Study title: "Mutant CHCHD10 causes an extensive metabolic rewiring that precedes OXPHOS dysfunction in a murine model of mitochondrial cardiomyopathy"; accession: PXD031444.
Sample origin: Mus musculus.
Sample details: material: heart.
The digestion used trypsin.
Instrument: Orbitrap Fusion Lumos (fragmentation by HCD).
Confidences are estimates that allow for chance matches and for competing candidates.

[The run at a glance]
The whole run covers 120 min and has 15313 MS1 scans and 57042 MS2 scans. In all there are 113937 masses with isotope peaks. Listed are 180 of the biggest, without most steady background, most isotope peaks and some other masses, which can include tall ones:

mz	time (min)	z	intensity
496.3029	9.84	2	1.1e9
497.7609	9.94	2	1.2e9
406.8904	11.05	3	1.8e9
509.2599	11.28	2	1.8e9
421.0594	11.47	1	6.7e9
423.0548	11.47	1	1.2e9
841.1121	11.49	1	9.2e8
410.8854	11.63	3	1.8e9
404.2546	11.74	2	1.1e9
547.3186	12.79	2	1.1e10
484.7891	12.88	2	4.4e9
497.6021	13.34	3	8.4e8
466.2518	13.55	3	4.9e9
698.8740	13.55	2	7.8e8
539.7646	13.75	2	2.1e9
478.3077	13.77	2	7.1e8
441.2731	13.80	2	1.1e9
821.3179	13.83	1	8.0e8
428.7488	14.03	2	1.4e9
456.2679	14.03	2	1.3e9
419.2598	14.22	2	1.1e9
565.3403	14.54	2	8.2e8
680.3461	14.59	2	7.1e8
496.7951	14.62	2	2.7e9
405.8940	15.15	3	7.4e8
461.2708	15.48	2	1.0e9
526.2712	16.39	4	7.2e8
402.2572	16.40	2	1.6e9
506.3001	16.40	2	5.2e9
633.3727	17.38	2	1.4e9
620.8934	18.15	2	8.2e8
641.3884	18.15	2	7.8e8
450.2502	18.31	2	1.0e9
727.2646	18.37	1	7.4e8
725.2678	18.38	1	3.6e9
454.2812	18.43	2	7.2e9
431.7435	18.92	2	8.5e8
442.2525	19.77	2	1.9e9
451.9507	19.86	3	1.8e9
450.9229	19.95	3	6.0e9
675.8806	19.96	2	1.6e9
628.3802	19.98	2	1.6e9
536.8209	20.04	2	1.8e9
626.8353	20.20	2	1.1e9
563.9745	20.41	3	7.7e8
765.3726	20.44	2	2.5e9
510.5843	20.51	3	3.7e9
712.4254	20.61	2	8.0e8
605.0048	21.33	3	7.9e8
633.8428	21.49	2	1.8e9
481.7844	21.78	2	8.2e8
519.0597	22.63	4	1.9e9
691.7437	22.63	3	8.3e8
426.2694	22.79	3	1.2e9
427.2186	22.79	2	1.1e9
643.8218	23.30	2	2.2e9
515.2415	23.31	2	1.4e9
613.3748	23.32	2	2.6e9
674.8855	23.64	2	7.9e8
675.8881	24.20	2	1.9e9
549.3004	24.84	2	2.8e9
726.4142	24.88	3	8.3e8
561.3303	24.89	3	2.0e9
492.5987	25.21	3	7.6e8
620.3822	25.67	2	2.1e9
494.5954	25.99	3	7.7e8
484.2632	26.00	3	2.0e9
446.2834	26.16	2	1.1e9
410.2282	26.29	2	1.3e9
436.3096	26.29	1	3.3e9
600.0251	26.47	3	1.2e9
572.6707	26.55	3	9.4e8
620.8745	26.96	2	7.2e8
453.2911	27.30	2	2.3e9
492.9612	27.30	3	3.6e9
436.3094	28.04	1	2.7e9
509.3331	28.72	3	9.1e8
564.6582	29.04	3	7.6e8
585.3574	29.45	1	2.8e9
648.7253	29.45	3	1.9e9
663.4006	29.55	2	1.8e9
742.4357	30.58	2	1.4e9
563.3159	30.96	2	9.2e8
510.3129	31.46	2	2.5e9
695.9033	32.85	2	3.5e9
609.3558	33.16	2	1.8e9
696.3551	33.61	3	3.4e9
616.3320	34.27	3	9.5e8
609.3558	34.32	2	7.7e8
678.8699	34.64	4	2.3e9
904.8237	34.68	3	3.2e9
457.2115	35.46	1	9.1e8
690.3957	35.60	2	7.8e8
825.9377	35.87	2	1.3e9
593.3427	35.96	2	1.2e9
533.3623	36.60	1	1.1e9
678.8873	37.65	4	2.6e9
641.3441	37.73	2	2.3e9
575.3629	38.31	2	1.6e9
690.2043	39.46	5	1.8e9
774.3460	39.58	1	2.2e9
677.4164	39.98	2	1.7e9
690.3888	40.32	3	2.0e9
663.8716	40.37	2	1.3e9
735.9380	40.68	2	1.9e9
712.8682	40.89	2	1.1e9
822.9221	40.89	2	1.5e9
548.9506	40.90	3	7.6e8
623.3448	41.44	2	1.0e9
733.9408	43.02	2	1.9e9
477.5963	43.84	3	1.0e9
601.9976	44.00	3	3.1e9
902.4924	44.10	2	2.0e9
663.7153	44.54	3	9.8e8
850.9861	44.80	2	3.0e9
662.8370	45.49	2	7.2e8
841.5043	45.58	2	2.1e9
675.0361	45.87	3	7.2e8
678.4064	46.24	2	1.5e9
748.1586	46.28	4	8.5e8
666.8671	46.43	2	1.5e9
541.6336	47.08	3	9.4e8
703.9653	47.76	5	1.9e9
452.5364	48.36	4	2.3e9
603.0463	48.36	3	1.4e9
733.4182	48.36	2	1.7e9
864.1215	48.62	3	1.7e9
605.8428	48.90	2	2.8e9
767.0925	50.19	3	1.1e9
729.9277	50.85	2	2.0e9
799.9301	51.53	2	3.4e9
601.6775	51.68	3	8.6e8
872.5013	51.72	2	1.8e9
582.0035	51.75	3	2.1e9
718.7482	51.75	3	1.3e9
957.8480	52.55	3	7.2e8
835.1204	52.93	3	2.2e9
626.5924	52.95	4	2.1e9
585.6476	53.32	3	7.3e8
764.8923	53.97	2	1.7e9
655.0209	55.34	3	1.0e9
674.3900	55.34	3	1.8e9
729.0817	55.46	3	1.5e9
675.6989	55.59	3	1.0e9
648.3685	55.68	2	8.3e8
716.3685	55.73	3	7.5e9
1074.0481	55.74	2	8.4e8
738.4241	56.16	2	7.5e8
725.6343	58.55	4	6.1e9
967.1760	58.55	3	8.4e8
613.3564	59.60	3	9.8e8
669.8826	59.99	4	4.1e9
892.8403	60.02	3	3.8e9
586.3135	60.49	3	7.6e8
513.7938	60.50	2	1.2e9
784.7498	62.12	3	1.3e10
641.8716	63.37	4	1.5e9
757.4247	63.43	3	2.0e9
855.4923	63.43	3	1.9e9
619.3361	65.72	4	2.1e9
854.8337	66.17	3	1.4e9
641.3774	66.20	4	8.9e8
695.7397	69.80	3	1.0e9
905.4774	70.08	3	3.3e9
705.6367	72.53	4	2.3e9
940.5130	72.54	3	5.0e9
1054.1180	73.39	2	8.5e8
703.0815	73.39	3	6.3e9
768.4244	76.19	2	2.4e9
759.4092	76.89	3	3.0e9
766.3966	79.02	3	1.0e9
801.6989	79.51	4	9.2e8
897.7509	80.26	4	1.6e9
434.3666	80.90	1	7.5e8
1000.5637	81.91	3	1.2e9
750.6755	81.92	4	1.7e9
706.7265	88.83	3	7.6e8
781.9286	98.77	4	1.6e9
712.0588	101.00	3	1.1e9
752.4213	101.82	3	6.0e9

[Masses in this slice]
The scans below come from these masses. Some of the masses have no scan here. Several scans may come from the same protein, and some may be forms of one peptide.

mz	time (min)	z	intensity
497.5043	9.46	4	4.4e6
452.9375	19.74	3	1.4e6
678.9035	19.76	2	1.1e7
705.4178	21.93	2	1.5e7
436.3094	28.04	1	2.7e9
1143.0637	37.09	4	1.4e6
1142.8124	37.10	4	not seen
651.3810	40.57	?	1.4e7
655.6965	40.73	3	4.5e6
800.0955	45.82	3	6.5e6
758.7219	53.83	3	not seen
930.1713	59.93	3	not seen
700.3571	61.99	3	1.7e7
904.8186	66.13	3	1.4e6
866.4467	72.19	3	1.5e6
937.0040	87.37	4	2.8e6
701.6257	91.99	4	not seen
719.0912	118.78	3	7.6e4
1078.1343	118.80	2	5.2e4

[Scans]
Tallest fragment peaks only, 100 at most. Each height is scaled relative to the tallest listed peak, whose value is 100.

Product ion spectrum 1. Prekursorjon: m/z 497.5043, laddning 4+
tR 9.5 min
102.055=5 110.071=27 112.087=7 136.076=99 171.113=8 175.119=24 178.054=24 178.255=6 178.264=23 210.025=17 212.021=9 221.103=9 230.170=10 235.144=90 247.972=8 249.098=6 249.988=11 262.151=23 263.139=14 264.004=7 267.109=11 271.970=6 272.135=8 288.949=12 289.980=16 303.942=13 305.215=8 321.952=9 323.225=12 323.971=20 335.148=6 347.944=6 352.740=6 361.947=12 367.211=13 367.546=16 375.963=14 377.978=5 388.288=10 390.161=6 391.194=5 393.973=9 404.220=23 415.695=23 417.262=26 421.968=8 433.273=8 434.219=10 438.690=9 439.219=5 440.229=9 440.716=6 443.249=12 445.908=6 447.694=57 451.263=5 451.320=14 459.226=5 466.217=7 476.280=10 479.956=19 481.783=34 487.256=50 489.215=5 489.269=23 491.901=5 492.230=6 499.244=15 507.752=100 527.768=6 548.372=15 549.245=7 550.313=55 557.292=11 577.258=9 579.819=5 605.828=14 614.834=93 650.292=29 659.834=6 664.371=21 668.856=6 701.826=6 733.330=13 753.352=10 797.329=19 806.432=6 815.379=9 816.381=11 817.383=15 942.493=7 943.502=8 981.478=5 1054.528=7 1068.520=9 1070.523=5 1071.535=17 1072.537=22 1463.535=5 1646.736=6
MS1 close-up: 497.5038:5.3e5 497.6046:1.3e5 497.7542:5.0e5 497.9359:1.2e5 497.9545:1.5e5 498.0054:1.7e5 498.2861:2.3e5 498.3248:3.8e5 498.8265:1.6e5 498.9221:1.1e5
Rank 1: (+304.21)-AGPGDRDPPSRGEESR (0.90)
From: FMR1 autosomal homolog 2 (Fxr2, A0A991EKZ2)
Interpreted peaks: [(102.055, "imm. E"), (112.087, "imm. R-17"), (175.119, "y(1)"), (262.151, "y(2)"), (305.215, "tag ion"), (391.194, "y(3)"), (433.273, "b(2)"), (459.226, "y(8)^2"), (487.256, "b(7)^2"), (499.244, "y(9)-17^2"), (507.752, "y(9)^2"), (577.258, "y(5)")]

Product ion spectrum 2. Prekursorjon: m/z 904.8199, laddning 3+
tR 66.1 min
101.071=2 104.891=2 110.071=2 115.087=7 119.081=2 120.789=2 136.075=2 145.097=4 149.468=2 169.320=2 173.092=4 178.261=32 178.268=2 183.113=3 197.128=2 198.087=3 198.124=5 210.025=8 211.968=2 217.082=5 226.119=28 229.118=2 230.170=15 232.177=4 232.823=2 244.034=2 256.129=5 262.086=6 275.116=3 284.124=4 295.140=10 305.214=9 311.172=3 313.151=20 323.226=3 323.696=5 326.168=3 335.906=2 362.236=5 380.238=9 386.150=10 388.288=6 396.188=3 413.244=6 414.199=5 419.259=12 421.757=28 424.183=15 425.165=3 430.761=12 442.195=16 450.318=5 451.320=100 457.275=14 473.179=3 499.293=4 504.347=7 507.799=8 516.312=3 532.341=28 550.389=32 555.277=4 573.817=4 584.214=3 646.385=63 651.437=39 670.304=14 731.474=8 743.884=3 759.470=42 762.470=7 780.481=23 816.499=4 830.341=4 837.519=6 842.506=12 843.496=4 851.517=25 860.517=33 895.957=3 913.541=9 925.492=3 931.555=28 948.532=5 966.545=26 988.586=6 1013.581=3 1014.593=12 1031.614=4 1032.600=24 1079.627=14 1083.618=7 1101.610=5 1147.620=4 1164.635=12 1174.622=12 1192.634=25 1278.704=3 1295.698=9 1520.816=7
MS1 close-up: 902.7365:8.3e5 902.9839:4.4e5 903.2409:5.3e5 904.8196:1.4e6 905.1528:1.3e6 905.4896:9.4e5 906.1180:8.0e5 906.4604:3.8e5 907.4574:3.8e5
Rank 1: (+304.21)-GGINLTATC(+57.02)PQSELDAETVK(+304.21) (0.99)
From: Developmentally-regulated GTP-binding protein 1 (Drg1, P32233)
Interpreted peaks: [(101.071, "imm. Q"), (145.097, "internal TA-28"), (173.092, "internal TA"), (198.124, "internal PQ-28"), (217.082, "internal SE"), (226.119, "internal PQ"), (229.118, "internal LD"), (262.086, "internal TC(+57.02)"), (295.140, "internal PQS-18"), (305.214, "tag ion"), (313.151, "internal PQS"), (362.236, "b(1)"), (386.150, "internal C(+57.02)PQ"), (419.259, "b(2)"), (442.195, "internal PQSE"), (451.320, "y(1)"), (473.179, "internal C(+57.02)PQS"), (504.347, "a(3)"), (532.341, "b(3)"), (550.389, "y(2)"), (555.277, "internal PQSEL"), (646.385, "b(4)"), (651.437, "y(3)"), (670.304, "internal PQSELD"), (731.474, "a(5)"), (759.470, "b(5)"), (762.470, "y(4)-18"), (780.481, "y(4)"), (842.506, "b(6)-18"), (843.496, "b(6)-17"), (851.517, "y(5)"), (860.517, "b(6)"), (913.541, "b(7)-18"), (931.555, "b(7)"), (948.532, "y(6)-18"), (966.545, "y(6)"), (1014.593, "b(8)-18"), (1032.600, "b(8)"), (1079.627, "y(7)"), (1164.635, "a(9)"), (1174.622, "b(9)-18"), (1192.634, "b(9)"), (1295.698, "y(9)"), (1520.816, "y(11)")]

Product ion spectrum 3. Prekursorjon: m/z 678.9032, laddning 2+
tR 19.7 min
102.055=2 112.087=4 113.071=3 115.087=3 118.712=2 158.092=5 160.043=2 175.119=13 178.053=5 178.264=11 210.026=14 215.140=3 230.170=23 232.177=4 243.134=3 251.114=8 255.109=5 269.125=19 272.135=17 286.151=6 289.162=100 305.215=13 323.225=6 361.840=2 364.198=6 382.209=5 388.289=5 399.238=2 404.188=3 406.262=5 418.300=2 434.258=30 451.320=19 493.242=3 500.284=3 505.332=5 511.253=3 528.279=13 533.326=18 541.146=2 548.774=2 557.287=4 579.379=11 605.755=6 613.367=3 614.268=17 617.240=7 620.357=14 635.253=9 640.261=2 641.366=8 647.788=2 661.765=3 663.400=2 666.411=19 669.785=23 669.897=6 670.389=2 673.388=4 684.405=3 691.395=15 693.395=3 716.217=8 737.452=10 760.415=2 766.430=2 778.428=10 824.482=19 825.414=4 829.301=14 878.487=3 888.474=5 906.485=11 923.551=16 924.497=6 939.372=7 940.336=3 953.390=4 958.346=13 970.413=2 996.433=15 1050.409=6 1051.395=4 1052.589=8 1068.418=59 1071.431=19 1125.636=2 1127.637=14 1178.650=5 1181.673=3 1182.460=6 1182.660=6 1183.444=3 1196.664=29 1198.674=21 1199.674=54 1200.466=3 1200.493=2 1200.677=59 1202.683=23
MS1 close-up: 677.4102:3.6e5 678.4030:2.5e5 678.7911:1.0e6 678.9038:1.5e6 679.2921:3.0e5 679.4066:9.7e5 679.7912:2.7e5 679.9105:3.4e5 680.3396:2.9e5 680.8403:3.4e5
Rank 1: (+304.21)-EVSASQK(+304.21) (0.99)
From: A-kinase anchor protein 12 (Akap12, Q9WTQ5)
Interpreted peaks: [(102.055, "imm. E"), (305.215, "tag ion"), (406.262, "a(1)"), (434.258, "b(1)"), (451.320, "y(1)"), (505.332, "a(2)"), (533.326, "b(2)"), (579.379, "y(2)"), (620.357, "b(3)"), (663.400, "a(4)"), (666.411, "y(3)"), (669.897, "precursor-18^2"), (670.389, "precursor-17^2"), (673.388, "b(4)-18"), (691.395, "b(4)"), (737.452, "y(4)"), (760.415, "b(5)-18"), (778.428, "b(5)"), (824.482, "y(5)"), (878.487, "a(6)"), (888.474, "b(6)-18"), (906.485, "b(6)"), (923.551, "y(6)")]

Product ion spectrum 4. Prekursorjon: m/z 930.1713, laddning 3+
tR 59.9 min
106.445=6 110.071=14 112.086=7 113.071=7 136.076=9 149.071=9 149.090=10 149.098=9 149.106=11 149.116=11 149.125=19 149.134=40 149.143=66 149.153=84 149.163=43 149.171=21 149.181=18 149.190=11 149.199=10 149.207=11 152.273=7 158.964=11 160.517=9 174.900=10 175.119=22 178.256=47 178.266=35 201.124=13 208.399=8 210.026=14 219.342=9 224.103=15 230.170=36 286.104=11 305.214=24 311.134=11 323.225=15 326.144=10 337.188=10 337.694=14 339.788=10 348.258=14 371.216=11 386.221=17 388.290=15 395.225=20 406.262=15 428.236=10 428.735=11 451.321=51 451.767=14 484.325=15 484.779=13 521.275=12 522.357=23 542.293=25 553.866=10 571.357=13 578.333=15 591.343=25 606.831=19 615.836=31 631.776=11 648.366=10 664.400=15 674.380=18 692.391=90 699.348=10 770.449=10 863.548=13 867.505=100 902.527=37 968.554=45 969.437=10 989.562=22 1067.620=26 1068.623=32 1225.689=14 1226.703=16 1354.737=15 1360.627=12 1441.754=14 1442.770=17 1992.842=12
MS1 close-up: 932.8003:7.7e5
Rank 1: (+304.21)-TANTPLSGTTVSESAVTPAQSPVLR (0.99)
From: Polypyrimidine tract-binding protein 2 (Ptbp2, Q91Z31)
Interpreted peaks: [(112.086, "imm. R-17"), (175.119, "y(1)"), (305.214, "tag ion"), (406.262, "b(1)"), (484.325, "y(4)"), (484.779, "y(9)^2"), (571.357, "y(5)"), (591.343, "b(3)"), (664.400, "a(4)"), (674.380, "b(4)-18"), (692.391, "b(4)"), (770.449, "y(7)"), (867.505, "y(8)"), (902.527, "b(6)"), (968.554, "y(9)"), (989.562, "b(7)"), (1067.620, "y(10)"), (1068.623, "y(10) 13C"), (1225.689, "y(12)"), (1226.703, "y(12) 13C"), (1354.737, "y(13)"), (1441.754, "y(14)")]

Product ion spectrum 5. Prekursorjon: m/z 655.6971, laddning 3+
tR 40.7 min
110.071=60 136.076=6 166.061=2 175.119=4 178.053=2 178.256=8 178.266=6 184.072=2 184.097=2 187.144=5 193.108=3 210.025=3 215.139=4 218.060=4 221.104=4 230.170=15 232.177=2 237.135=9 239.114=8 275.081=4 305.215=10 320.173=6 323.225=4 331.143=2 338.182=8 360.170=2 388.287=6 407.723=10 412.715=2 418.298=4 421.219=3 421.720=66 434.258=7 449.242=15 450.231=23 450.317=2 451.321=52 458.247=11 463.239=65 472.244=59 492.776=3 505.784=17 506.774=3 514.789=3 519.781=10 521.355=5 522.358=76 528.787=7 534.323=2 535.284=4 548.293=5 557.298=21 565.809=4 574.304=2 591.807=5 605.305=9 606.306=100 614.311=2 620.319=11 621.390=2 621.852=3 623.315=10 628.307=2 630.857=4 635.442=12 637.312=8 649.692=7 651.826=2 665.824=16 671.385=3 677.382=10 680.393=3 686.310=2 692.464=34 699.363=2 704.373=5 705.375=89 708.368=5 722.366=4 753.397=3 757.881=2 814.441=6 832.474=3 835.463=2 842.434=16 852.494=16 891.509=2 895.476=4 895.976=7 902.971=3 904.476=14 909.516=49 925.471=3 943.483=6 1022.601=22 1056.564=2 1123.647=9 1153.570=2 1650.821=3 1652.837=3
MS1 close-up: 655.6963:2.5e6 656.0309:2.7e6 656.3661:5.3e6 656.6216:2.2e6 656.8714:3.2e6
Rank 1: (+304.21)-EGDVHTLGC(+57.02)GIAK(+304.21) (0.99)
From: Integrin alpha-V (Itgav, P43406)
Interpreted peaks: [(110.071, "imm. H"), (187.144, "internal TL-28"), (215.139, "internal TL"), (218.060, "internal GC(+57.02)"), (221.104, "internal HT-18"), (237.135, "internal VH"), (239.114, "internal HT"), (275.081, "internal GC(+57.02)G"), (305.215, "tag ion"), (320.173, "internal VHT-18"), (331.143, "internal LGC(+57.02)"), (338.182, "internal VHT"), (412.715, "b(5)-18^2"), (421.720, "b(5)^2"), (434.258, "b(1)"), (451.321, "y(1)"), (463.239, "b(6)-18^2"), (472.244, "b(6)^2"), (519.781, "b(7)-18^2"), (522.358, "y(2)"), (528.787, "b(7)^2"), (548.293, "b(8)-18^2"), (557.298, "b(8)^2"), (606.306, "b(3)"), (621.852, "y(9)-18^2"), (628.307, "b(9)-18^2"), (630.857, "y(9)^2"), (635.442, "y(3)"), (637.312, "b(9)^2"), (649.692, "precursor-18^3"), (665.824, "b(10)^2"), (671.385, "y(10)-18^2"), (677.382, "a(4)"), (680.393, "y(10)^2"), (692.464, "y(4)"), (705.375, "b(4)"), (722.366, "b(11)^2"), (757.881, "b(12)^2"), (814.441, "a(5)"), (835.463, "y(5)-17"), (842.434, "b(5)"), (852.494, "y(5)"), (909.516, "y(6)"), (925.471, "b(6)-18"), (943.483, "b(6)"), (1022.601, "y(7)"), (1056.564, "b(7)"), (1123.647, "y(8)")]

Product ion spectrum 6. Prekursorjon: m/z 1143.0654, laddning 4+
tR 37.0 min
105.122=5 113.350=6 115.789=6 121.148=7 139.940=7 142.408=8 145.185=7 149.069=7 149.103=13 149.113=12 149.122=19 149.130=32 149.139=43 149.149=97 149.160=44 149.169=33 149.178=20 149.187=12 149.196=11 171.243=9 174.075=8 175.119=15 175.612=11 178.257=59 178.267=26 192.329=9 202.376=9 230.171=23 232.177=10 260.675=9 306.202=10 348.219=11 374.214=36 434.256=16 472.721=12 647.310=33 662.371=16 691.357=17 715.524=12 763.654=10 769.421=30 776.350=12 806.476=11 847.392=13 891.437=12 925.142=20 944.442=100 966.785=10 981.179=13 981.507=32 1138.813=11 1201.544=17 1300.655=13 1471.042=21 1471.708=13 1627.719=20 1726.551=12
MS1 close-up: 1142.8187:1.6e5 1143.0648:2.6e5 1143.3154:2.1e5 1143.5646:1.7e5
Rank 1: (+304.21)-EQEAEK(+304.21)VDEEEGEK(+304.21)TEPAPAEEQEPAEGTDQAR selected as M+1 (0.90)
From: A-kinase anchor protein 12 (Akap12, Q9WTQ5)
Interpreted peaks: [(175.119, "y(1)"), (374.214, "y(3)"), (434.256, "b(1)"), (472.721, "y(9)^2"), (647.310, "y(6)"), (662.371, "b(6)^2"), (691.357, "b(3)"), (769.421, "b(8)^2"), (776.350, "y(7)"), (847.392, "y(8)"), (891.437, "b(5)"), (925.142, "b(16)^3"), (944.442, "y(9)"), (981.179, "b(18)^3"), (981.507, "b(18)^3 13C"), (1201.544, "y(11)"), (1627.719, "y(15)")]

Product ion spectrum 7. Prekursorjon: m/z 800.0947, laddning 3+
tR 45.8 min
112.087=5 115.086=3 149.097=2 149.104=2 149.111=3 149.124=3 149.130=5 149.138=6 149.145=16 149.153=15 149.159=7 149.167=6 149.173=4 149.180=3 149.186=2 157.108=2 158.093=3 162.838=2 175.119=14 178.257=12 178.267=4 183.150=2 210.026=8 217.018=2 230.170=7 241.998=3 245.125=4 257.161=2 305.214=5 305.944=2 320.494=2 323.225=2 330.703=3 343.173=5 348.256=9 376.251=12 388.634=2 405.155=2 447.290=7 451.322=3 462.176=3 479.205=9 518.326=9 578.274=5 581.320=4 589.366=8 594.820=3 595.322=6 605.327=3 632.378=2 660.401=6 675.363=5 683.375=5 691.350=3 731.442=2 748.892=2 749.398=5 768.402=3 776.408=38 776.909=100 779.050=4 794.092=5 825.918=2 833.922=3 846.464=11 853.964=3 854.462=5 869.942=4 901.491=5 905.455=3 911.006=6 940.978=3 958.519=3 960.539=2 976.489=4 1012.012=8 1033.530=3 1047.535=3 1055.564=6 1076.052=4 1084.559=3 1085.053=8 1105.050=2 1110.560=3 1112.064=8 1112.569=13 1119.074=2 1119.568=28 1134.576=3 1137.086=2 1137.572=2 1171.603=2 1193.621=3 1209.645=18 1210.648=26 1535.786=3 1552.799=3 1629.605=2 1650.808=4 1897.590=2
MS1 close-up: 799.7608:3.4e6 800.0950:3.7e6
Rank 1: (+304.21)-AAAAAADGERPGPGPLLVGC(+57.02)SR selected as M+1 (0.45)
From: FMR1 autosomal homolog 2 (Fxr2, A0A991EKZ2), if the peptide is right
Interpreted peaks: [(112.087, "imm. R-17"), (157.108, "y(1)-18"), (158.093, "y(1)-17"), (175.119, "y(1)"), (245.125, "y(2)-17"), (305.214, "tag ion"), (343.173, "internal GER"), (348.256, "a(1)"), (376.251, "b(1)"), (405.155, "y(3)-17"), (447.290, "b(2)"), (462.176, "y(4)-17"), (479.205, "y(4)"), (518.326, "b(3)"), (578.274, "y(5)"), (589.366, "b(4)"), (594.820, "b(10)^2"), (595.322, "b(10)^2 13C"), (605.327, "y(12)^2"), (660.401, "b(5)"), (683.375, "y(13)^2"), (691.350, "y(6)"), (731.442, "b(6)"), (748.892, "b(14)^2"), (749.398, "b(14)^2 13C"), (776.408, "y(15)^2"), (776.909, "y(15)^2 13C"), (794.092, "precursor-17^3"), (833.922, "y(16)^2"), (846.464, "b(7)"), (853.964, "b(16)^2"), (854.462, "b(16)^2 13C"), (901.491, "y(8)"), (958.519, "y(9)"), (1055.564, "y(10)"), (1171.603, "b(10)-17"), (1209.645, "y(12)"), (1210.648, "y(12) 13C")]

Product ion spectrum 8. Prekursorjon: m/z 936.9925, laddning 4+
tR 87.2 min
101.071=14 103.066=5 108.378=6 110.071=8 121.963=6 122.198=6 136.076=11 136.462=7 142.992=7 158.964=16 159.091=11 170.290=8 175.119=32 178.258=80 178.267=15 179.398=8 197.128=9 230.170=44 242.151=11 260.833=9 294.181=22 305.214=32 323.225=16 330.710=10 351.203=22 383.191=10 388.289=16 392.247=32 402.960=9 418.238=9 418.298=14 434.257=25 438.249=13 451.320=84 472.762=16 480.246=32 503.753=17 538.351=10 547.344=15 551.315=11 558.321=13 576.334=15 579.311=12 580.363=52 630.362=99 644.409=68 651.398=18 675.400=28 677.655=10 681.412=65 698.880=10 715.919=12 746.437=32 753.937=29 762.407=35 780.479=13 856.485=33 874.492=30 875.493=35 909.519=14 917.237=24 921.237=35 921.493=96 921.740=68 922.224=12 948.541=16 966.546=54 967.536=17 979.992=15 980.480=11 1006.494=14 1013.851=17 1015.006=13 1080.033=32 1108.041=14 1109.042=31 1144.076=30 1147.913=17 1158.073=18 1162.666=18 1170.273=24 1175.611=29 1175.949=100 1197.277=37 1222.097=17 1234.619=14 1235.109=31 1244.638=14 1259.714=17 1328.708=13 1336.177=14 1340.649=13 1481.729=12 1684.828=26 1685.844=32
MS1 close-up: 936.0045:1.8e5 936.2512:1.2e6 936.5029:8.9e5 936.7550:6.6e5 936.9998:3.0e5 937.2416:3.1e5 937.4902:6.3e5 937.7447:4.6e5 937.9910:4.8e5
Rank 1: (+304.21)-SPSWISASMTEPLEHAEGVATPPVGEVTEK(+304.21) (0.99)
From: A-kinase anchor protein 12 (Akap12, Q9WTQ5)
Interpreted peaks: [(110.071, "imm. H"), (159.091, "imm. W"), (294.181, "internal PPV"), (305.214, "tag ion"), (351.203, "internal PPVG"), (383.191, "internal PVGE"), (392.247, "b(1)"), (451.320, "y(1)"), (480.246, "internal PPVGE"), (558.321, "b(3)-18"), (576.334, "b(3)"), (579.311, "internal PPVGEV"), (580.363, "y(2)"), (630.362, "y(9)^2"), (681.412, "y(3)"), (762.407, "b(4)"), (780.479, "y(4)"), (875.493, "b(5)"), (909.519, "y(5)"), (948.541, "y(6)-18"), (966.546, "y(6)"), (1015.006, "b(16)^2"), (1108.041, "b(18)^2"), (1162.666, "y(8)"), (1234.619, "b(21)-18^2"), (1259.714, "y(9)"), (1481.729, "b(11)")]

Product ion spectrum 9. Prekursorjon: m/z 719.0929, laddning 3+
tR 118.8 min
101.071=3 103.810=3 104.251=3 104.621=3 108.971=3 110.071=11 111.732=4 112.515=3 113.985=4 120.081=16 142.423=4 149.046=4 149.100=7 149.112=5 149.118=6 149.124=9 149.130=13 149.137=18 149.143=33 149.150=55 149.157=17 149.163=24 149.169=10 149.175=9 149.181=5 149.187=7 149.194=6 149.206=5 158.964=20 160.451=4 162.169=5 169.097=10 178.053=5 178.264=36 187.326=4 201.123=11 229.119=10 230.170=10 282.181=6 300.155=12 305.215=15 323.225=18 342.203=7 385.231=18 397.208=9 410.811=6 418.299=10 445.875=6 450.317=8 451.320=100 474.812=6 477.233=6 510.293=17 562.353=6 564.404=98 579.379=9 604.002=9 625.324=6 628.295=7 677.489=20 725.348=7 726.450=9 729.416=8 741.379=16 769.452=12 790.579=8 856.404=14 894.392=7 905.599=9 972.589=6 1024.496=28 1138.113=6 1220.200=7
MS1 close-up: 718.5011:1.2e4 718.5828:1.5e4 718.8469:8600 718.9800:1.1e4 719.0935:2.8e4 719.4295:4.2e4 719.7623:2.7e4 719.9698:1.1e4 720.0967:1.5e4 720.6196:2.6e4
Rank 1: EVALDNVDPAILDLIIK(+304.21) (0.99)
From: Kelch-like protein 41 (Klhl41, A2AUC9)
Interpreted peaks: [(201.123, "a(2)"), (229.119, "b(2)"), (282.181, "internal PAI"), (300.155, "b(3)"), (305.215, "tag ion"), (342.203, "internal ILD"), (397.208, "internal DPAI"), (451.320, "y(1)"), (510.293, "internal PAILD"), (564.404, "y(2)"), (677.489, "y(3)"), (741.379, "b(7)"), (790.579, "y(4)"), (856.404, "b(8)"), (905.599, "y(5)"), (1024.496, "b(10)")]

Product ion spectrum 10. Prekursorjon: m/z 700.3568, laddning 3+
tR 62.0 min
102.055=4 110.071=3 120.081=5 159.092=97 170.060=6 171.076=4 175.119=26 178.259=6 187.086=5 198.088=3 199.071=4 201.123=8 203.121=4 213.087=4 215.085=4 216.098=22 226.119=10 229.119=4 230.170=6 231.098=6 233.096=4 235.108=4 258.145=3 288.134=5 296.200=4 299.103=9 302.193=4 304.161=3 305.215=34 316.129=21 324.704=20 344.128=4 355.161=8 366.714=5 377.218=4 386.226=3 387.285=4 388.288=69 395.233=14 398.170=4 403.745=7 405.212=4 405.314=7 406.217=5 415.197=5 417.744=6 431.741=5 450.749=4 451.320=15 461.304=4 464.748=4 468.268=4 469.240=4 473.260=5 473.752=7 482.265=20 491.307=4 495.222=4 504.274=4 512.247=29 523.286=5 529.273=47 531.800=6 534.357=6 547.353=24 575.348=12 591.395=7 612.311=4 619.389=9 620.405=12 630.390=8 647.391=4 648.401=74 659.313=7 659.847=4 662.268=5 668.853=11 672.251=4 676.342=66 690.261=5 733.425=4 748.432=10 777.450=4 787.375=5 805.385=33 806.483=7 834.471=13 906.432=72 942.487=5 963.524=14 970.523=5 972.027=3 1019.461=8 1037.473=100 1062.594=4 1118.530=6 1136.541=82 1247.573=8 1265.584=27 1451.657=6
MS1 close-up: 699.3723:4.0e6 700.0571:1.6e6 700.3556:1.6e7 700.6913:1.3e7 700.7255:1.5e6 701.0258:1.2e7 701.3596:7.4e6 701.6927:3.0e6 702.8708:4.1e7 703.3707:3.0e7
Rank 1: TNK(+304.21)WEVMTEFPQER (0.99)
From: Kelch-like protein 41 (Klhl41, A2AUC9)
Interpreted peaks: [(102.055, "imm. E"), (120.081, "imm. F"), (159.092, "imm. W"), (175.119, "y(1)"), (198.088, "b(2)-18"), (199.071, "b(2)-17"), (201.123, "internal EV-28"), (213.087, "internal TE-18"), (215.085, "internal MT-18"), (216.098, "b(2)"), (226.119, "internal PQ"), (229.119, "internal EV"), (231.098, "internal TE"), (233.096, "internal MT"), (288.134, "internal WE-28"), (304.161, "y(2)"), (305.215, "tag ion"), (316.129, "internal WE"), (324.704, "b(3)^2"), (355.161, "internal PQE"), (415.197, "y(3)-17"), (417.744, "b(4)^2"), (473.260, "b(5)-18^2"), (473.752, "b(5)-17^2"), (482.265, "b(5)^2"), (512.247, "y(4)-17"), (523.286, "b(6)-17^2"), (529.273, "y(4)"), (531.800, "b(6)^2"), (547.353, "internal NK(+304.21)"), (591.395, "internal K(+304.21)W-28"), (619.389, "internal K(+304.21)W"), (620.405, "a(3)"), (630.390, "b(3)-18"), (648.401, "b(3)"), (659.313, "y(5)-17"), (676.342, "y(5)"), (748.432, "internal K(+304.21)WE"), (787.375, "y(6)-18"), (805.385, "y(6)"), (906.432, "y(7)"), (942.487, "y(12)^2"), (963.524, "b(5)"), (1019.461, "y(8)-18"), (1037.473, "y(8)"), (1062.594, "b(6)"), (1118.530, "y(9)-18"), (1136.541, "y(9)"), (1247.573, "y(10)-18"), (1265.584, "y(10)"), (1451.657, "y(11)")]

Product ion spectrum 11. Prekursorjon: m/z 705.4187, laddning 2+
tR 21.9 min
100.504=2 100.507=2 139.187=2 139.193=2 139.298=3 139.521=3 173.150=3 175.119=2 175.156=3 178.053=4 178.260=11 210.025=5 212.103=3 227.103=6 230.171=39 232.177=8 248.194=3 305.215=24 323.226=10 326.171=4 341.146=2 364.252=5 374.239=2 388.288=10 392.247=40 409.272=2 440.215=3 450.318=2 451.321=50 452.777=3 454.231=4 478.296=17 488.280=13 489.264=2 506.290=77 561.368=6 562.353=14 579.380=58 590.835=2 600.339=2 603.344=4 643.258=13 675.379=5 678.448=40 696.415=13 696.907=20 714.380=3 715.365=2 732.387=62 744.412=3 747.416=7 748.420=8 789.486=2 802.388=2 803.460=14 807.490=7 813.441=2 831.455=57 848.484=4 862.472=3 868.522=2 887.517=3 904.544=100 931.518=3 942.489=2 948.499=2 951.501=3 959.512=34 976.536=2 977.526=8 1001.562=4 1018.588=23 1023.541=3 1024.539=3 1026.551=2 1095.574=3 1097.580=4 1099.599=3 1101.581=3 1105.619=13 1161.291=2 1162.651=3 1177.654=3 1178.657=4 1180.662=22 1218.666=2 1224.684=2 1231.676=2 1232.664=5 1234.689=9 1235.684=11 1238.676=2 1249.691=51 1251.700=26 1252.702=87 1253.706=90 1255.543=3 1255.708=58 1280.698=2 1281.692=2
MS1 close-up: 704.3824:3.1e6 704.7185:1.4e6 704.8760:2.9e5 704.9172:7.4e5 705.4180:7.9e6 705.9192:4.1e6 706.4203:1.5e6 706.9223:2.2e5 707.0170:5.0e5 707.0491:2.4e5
Rank 1: (+304.21)-SNPEVQK(+304.21) (0.99)
From: Kelch-like protein 41 (Klhl41, A2AUC9)
Interpreted peaks: [(212.103, "internal NP"), (227.103, "internal PE"), (305.215, "tag ion"), (326.171, "internal PEV"), (341.146, "internal NPE"), (364.252, "a(1)"), (392.247, "b(1)"), (440.215, "internal NPEV"), (451.321, "y(1)"), (452.777, "y(5)^2"), (454.231, "internal PEVQ"), (478.296, "a(2)"), (488.280, "b(2)-18"), (489.264, "b(2)-17"), (506.290, "b(2)"), (561.368, "y(2)-18"), (562.353, "y(2)-17"), (579.380, "y(2)"), (603.344, "b(3)"), (678.448, "y(3)"), (696.415, "precursor-18^2"), (696.907, "precursor-17^2"), (714.380, "b(4)-18"), (715.365, "b(4)-17"), (732.387, "b(4)"), (789.486, "y(4)-18"), (803.460, "a(5)"), (807.490, "y(4)"), (813.441, "b(5)-18"), (831.455, "b(5)"), (887.517, "y(5)-17"), (904.544, "y(5)"), (931.518, "a(6)"), (942.489, "b(6)-17"), (959.512, "b(6)"), (1001.562, "y(6)-17"), (1018.588, "y(6)")]

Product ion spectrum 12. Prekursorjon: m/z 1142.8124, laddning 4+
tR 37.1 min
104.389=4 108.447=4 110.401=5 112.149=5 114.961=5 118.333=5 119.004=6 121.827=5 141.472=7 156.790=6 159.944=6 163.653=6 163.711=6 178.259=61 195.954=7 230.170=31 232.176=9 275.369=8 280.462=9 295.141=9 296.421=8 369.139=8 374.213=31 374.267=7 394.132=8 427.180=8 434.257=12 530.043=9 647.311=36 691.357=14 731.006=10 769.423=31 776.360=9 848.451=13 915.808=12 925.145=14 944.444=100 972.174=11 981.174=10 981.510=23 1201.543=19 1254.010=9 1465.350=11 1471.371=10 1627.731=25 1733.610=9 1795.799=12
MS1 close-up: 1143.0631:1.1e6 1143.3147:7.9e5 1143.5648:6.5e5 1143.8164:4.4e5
Rank 1: (+304.21)-EQEAEK(+304.21)VDEEEGEK(+304.21)TEPAPAEEQEPAEGTDQAR (0.90)
From: A-kinase anchor protein 12 (Akap12, Q9WTQ5)
Interpreted peaks: [(374.213, "y(3)"), (427.180, "internal PAEE"), (434.257, "b(1)"), (647.311, "y(6)"), (691.357, "b(3)"), (769.423, "b(8)^2"), (776.360, "y(7)"), (848.451, "b(14)^3"), (925.145, "b(16)^3"), (944.444, "y(9)"), (981.174, "b(18)^3"), (981.510, "b(18)^3 13C"), (1201.543, "y(11)"), (1627.731, "y(15)"), (1795.799, "y(17)")]

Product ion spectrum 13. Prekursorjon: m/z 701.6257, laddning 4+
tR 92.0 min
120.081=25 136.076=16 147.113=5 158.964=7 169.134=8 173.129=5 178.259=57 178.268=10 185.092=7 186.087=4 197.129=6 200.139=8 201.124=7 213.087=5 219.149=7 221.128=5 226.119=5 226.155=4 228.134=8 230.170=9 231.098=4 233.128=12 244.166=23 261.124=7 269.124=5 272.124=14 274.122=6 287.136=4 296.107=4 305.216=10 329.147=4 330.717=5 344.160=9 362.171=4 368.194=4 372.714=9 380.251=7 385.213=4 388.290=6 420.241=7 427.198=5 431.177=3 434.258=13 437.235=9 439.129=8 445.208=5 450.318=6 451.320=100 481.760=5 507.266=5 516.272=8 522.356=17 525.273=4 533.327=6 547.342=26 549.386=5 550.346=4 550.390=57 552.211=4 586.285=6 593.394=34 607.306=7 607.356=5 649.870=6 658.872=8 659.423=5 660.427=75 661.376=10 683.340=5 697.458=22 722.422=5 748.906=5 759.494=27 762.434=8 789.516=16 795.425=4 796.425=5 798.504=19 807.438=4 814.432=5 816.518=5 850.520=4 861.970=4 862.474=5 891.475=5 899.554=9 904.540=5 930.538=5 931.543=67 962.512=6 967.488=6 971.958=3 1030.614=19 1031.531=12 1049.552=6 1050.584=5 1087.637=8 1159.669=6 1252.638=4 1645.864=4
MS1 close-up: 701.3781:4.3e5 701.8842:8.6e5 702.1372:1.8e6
Rank 1: (+304.21)-DLQTEASLDSVLC(+57.02)YDPVAAK(+304.21) (0.99)
From: Kelch-like protein 41 (Klhl41, A2AUC9)
Interpreted peaks: [(136.076, "imm. Y"), (305.216, "tag ion"), (420.241, "b(1)"), (439.129, "internal C(+57.02)YD"), (451.320, "y(1)"), (522.356, "y(2)"), (533.327, "b(2)"), (552.211, "internal LC(+57.02)YD"), (593.394, "y(3)"), (762.434, "b(4)"), (789.516, "y(5)"), (891.475, "b(5)"), (904.540, "y(6)"), (962.512, "b(6)"), (1031.531, "b(7)-18"), (1049.552, "b(7)"), (1050.584, "y(7)-17")]
Another precursor seems to contribute: (+304.21)-EILVGDVGQTVDDPYTTFVK(+304.21) (4+), giving b(2) 547.342, y(2) 550.390, b(3) 660.427, y(3) 697.458, b(4) 759.494, y(4) 798.504, b(5) 816.518, y(5) 899.554, b(6) 931.543, b(7) 1030.614, b(8) 1087.637, y(7) 1159.669, b(13) 1645.864

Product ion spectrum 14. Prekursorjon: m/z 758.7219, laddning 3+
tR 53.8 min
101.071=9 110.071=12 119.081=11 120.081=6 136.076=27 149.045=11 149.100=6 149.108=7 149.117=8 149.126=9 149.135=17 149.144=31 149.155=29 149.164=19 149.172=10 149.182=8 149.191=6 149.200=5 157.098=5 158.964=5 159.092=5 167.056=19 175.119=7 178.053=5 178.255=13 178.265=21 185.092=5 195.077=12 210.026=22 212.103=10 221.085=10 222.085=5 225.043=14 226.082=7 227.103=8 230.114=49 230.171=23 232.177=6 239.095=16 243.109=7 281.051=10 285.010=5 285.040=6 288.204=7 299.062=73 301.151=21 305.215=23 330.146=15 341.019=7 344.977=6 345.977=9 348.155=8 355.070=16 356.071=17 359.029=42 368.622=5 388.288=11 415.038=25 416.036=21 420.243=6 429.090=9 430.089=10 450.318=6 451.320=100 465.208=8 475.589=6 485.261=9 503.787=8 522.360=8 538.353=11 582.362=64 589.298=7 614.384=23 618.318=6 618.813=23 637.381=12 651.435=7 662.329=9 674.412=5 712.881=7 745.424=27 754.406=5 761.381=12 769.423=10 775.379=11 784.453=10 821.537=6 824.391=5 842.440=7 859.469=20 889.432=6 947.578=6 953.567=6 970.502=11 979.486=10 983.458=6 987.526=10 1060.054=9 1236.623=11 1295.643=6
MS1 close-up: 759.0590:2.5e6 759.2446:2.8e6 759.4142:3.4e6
Rank 1: TQAPSYLQQNGVQNYMK(+304.21) (0.99)
From: Cullin-5 (Cul5, Q9D5V5)
Interpreted peaks: [(101.071, "imm. Q"), (136.076, "imm. Y"), (212.103, "b(2)-18"), (230.114, "b(2)"), (301.151, "b(3)"), (305.215, "tag ion"), (330.146, "internal PSY-18"), (348.155, "internal PSY"), (451.320, "y(1)"), (582.362, "y(2)"), (589.298, "internal PSYLQ"), (745.424, "y(3)"), (761.381, "b(7)"), (842.440, "y(4)-17"), (859.469, "y(4)"), (970.502, "y(5)-17"), (987.526, "y(5)")]

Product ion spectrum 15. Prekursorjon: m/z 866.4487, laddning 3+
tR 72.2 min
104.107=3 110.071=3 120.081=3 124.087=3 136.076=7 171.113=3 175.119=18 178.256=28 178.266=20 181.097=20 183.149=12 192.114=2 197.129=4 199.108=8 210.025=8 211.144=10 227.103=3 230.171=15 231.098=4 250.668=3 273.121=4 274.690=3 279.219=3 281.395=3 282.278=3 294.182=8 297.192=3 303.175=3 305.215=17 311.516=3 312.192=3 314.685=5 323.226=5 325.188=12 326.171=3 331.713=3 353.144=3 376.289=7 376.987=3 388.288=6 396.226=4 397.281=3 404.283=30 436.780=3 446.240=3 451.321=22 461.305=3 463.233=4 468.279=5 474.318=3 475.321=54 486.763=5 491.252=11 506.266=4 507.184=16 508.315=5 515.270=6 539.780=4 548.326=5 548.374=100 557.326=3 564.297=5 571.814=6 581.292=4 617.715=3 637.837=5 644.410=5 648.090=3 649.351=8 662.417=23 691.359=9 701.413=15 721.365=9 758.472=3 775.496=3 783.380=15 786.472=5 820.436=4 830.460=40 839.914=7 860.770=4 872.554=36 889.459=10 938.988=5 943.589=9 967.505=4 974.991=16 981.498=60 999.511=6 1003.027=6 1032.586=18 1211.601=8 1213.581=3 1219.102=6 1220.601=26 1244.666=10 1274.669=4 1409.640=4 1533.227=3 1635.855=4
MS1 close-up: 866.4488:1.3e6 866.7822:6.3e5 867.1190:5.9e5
Rank 1: (+304.21)-GATDVDRNGYPDLVVGAFGVDR (0.90)
From: Integrin alpha-V (Itgav, P43406)
Interpreted peaks: [(120.081, "imm. F"), (136.076, "imm. Y"), (175.119, "y(1)"), (273.121, "y(2)-17"), (305.215, "tag ion"), (446.240, "y(4)"), (649.351, "b(4)"), (721.365, "y(7)"), (783.380, "b(12)^2"), (820.436, "y(8)"), (839.914, "b(13)^2"), (860.770, "precursor-17^3"), (889.459, "b(14)^2"), (938.988, "b(15)^2"), (967.505, "b(16)^2"), (974.991, "y(18)^2"), (1003.027, "b(17)^2"), (1032.586, "y(10)"), (1244.666, "y(12)")]

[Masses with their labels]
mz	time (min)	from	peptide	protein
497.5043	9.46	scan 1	(+304.21)-AGPGDRDPPSRGEESR	Fxr2
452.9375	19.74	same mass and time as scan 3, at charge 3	(+304.21)-EVSASQK(+304.21)	Akap12
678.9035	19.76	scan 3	(+304.21)-EVSASQK(+304.21)	Akap12
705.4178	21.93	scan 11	(+304.21)-SNPEVQK(+304.21)	Klhl41
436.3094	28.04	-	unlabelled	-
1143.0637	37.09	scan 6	(+304.21)-EQEAEK(+304.21)VDEEEGEK(+304.21)TEPAPAEEQEPAEGTDQAR selected as M+1	Akap12
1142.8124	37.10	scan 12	(+304.21)-EQEAEK(+304.21)VDEEEGEK(+304.21)TEPAPAEEQEPAEGTDQAR	Akap12
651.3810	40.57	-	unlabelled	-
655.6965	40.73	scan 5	(+304.21)-EGDVHTLGC(+57.02)GIAK(+304.21)	Itgav
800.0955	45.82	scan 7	(+304.21)-AAAAAADGERPGPGPLLVGC(+57.02)SR selected as M+1 (only a guess)	Fxr2, if the peptide is right
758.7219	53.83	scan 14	TQAPSYLQQNGVQNYMK(+304.21)	Cul5
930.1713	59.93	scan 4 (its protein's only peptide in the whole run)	(+304.21)-TANTPLSGTTVSESAVTPAQSPVLR	Ptbp2 (rests on one peptide)
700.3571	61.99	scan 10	TNK(+304.21)WEVMTEFPQER	Klhl41
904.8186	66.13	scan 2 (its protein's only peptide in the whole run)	(+304.21)-GGINLTATC(+57.02)PQSELDAETVK(+304.21)	Drg1 (rests on one peptide)
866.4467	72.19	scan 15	(+304.21)-GATDVDRNGYPDLVVGAFGVDR	Itgav
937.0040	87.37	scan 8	(+304.21)-SPSWISASMTEPLEHAEGVATPPVGEVTEK(+304.21)	Akap12
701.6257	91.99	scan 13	(+304.21)-DLQTEASLDSVLC(+57.02)YDPVAAK(+304.21)	Klhl41
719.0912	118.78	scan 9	EVALDNVDPAILDLIIK(+304.21)	Klhl41
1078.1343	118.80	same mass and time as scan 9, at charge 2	EVALDNVDPAILDLIIK(+304.21)	Klhl41

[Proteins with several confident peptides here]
- Scans 3, 6, 8 and 12: 3 peptides of A-kinase anchor protein 12 (Akap12, Q9WTQ5). These scans cover residues 316-348, 890-919 and 1460-1466 of its 1684 residues.
- Scans 5 and 15: 2 peptides of Integrin alpha-V (Itgav, P43406). These scans cover residues 440-461 and 892-904 of its 1044 residues.
- Scans 9, 10, 11 and 13: 4 peptides of Kelch-like protein 41 (Klhl41, A2AUC9). These scans cover residues 73-89, 244-250, 407-426 and 519-532 of its 606 residues.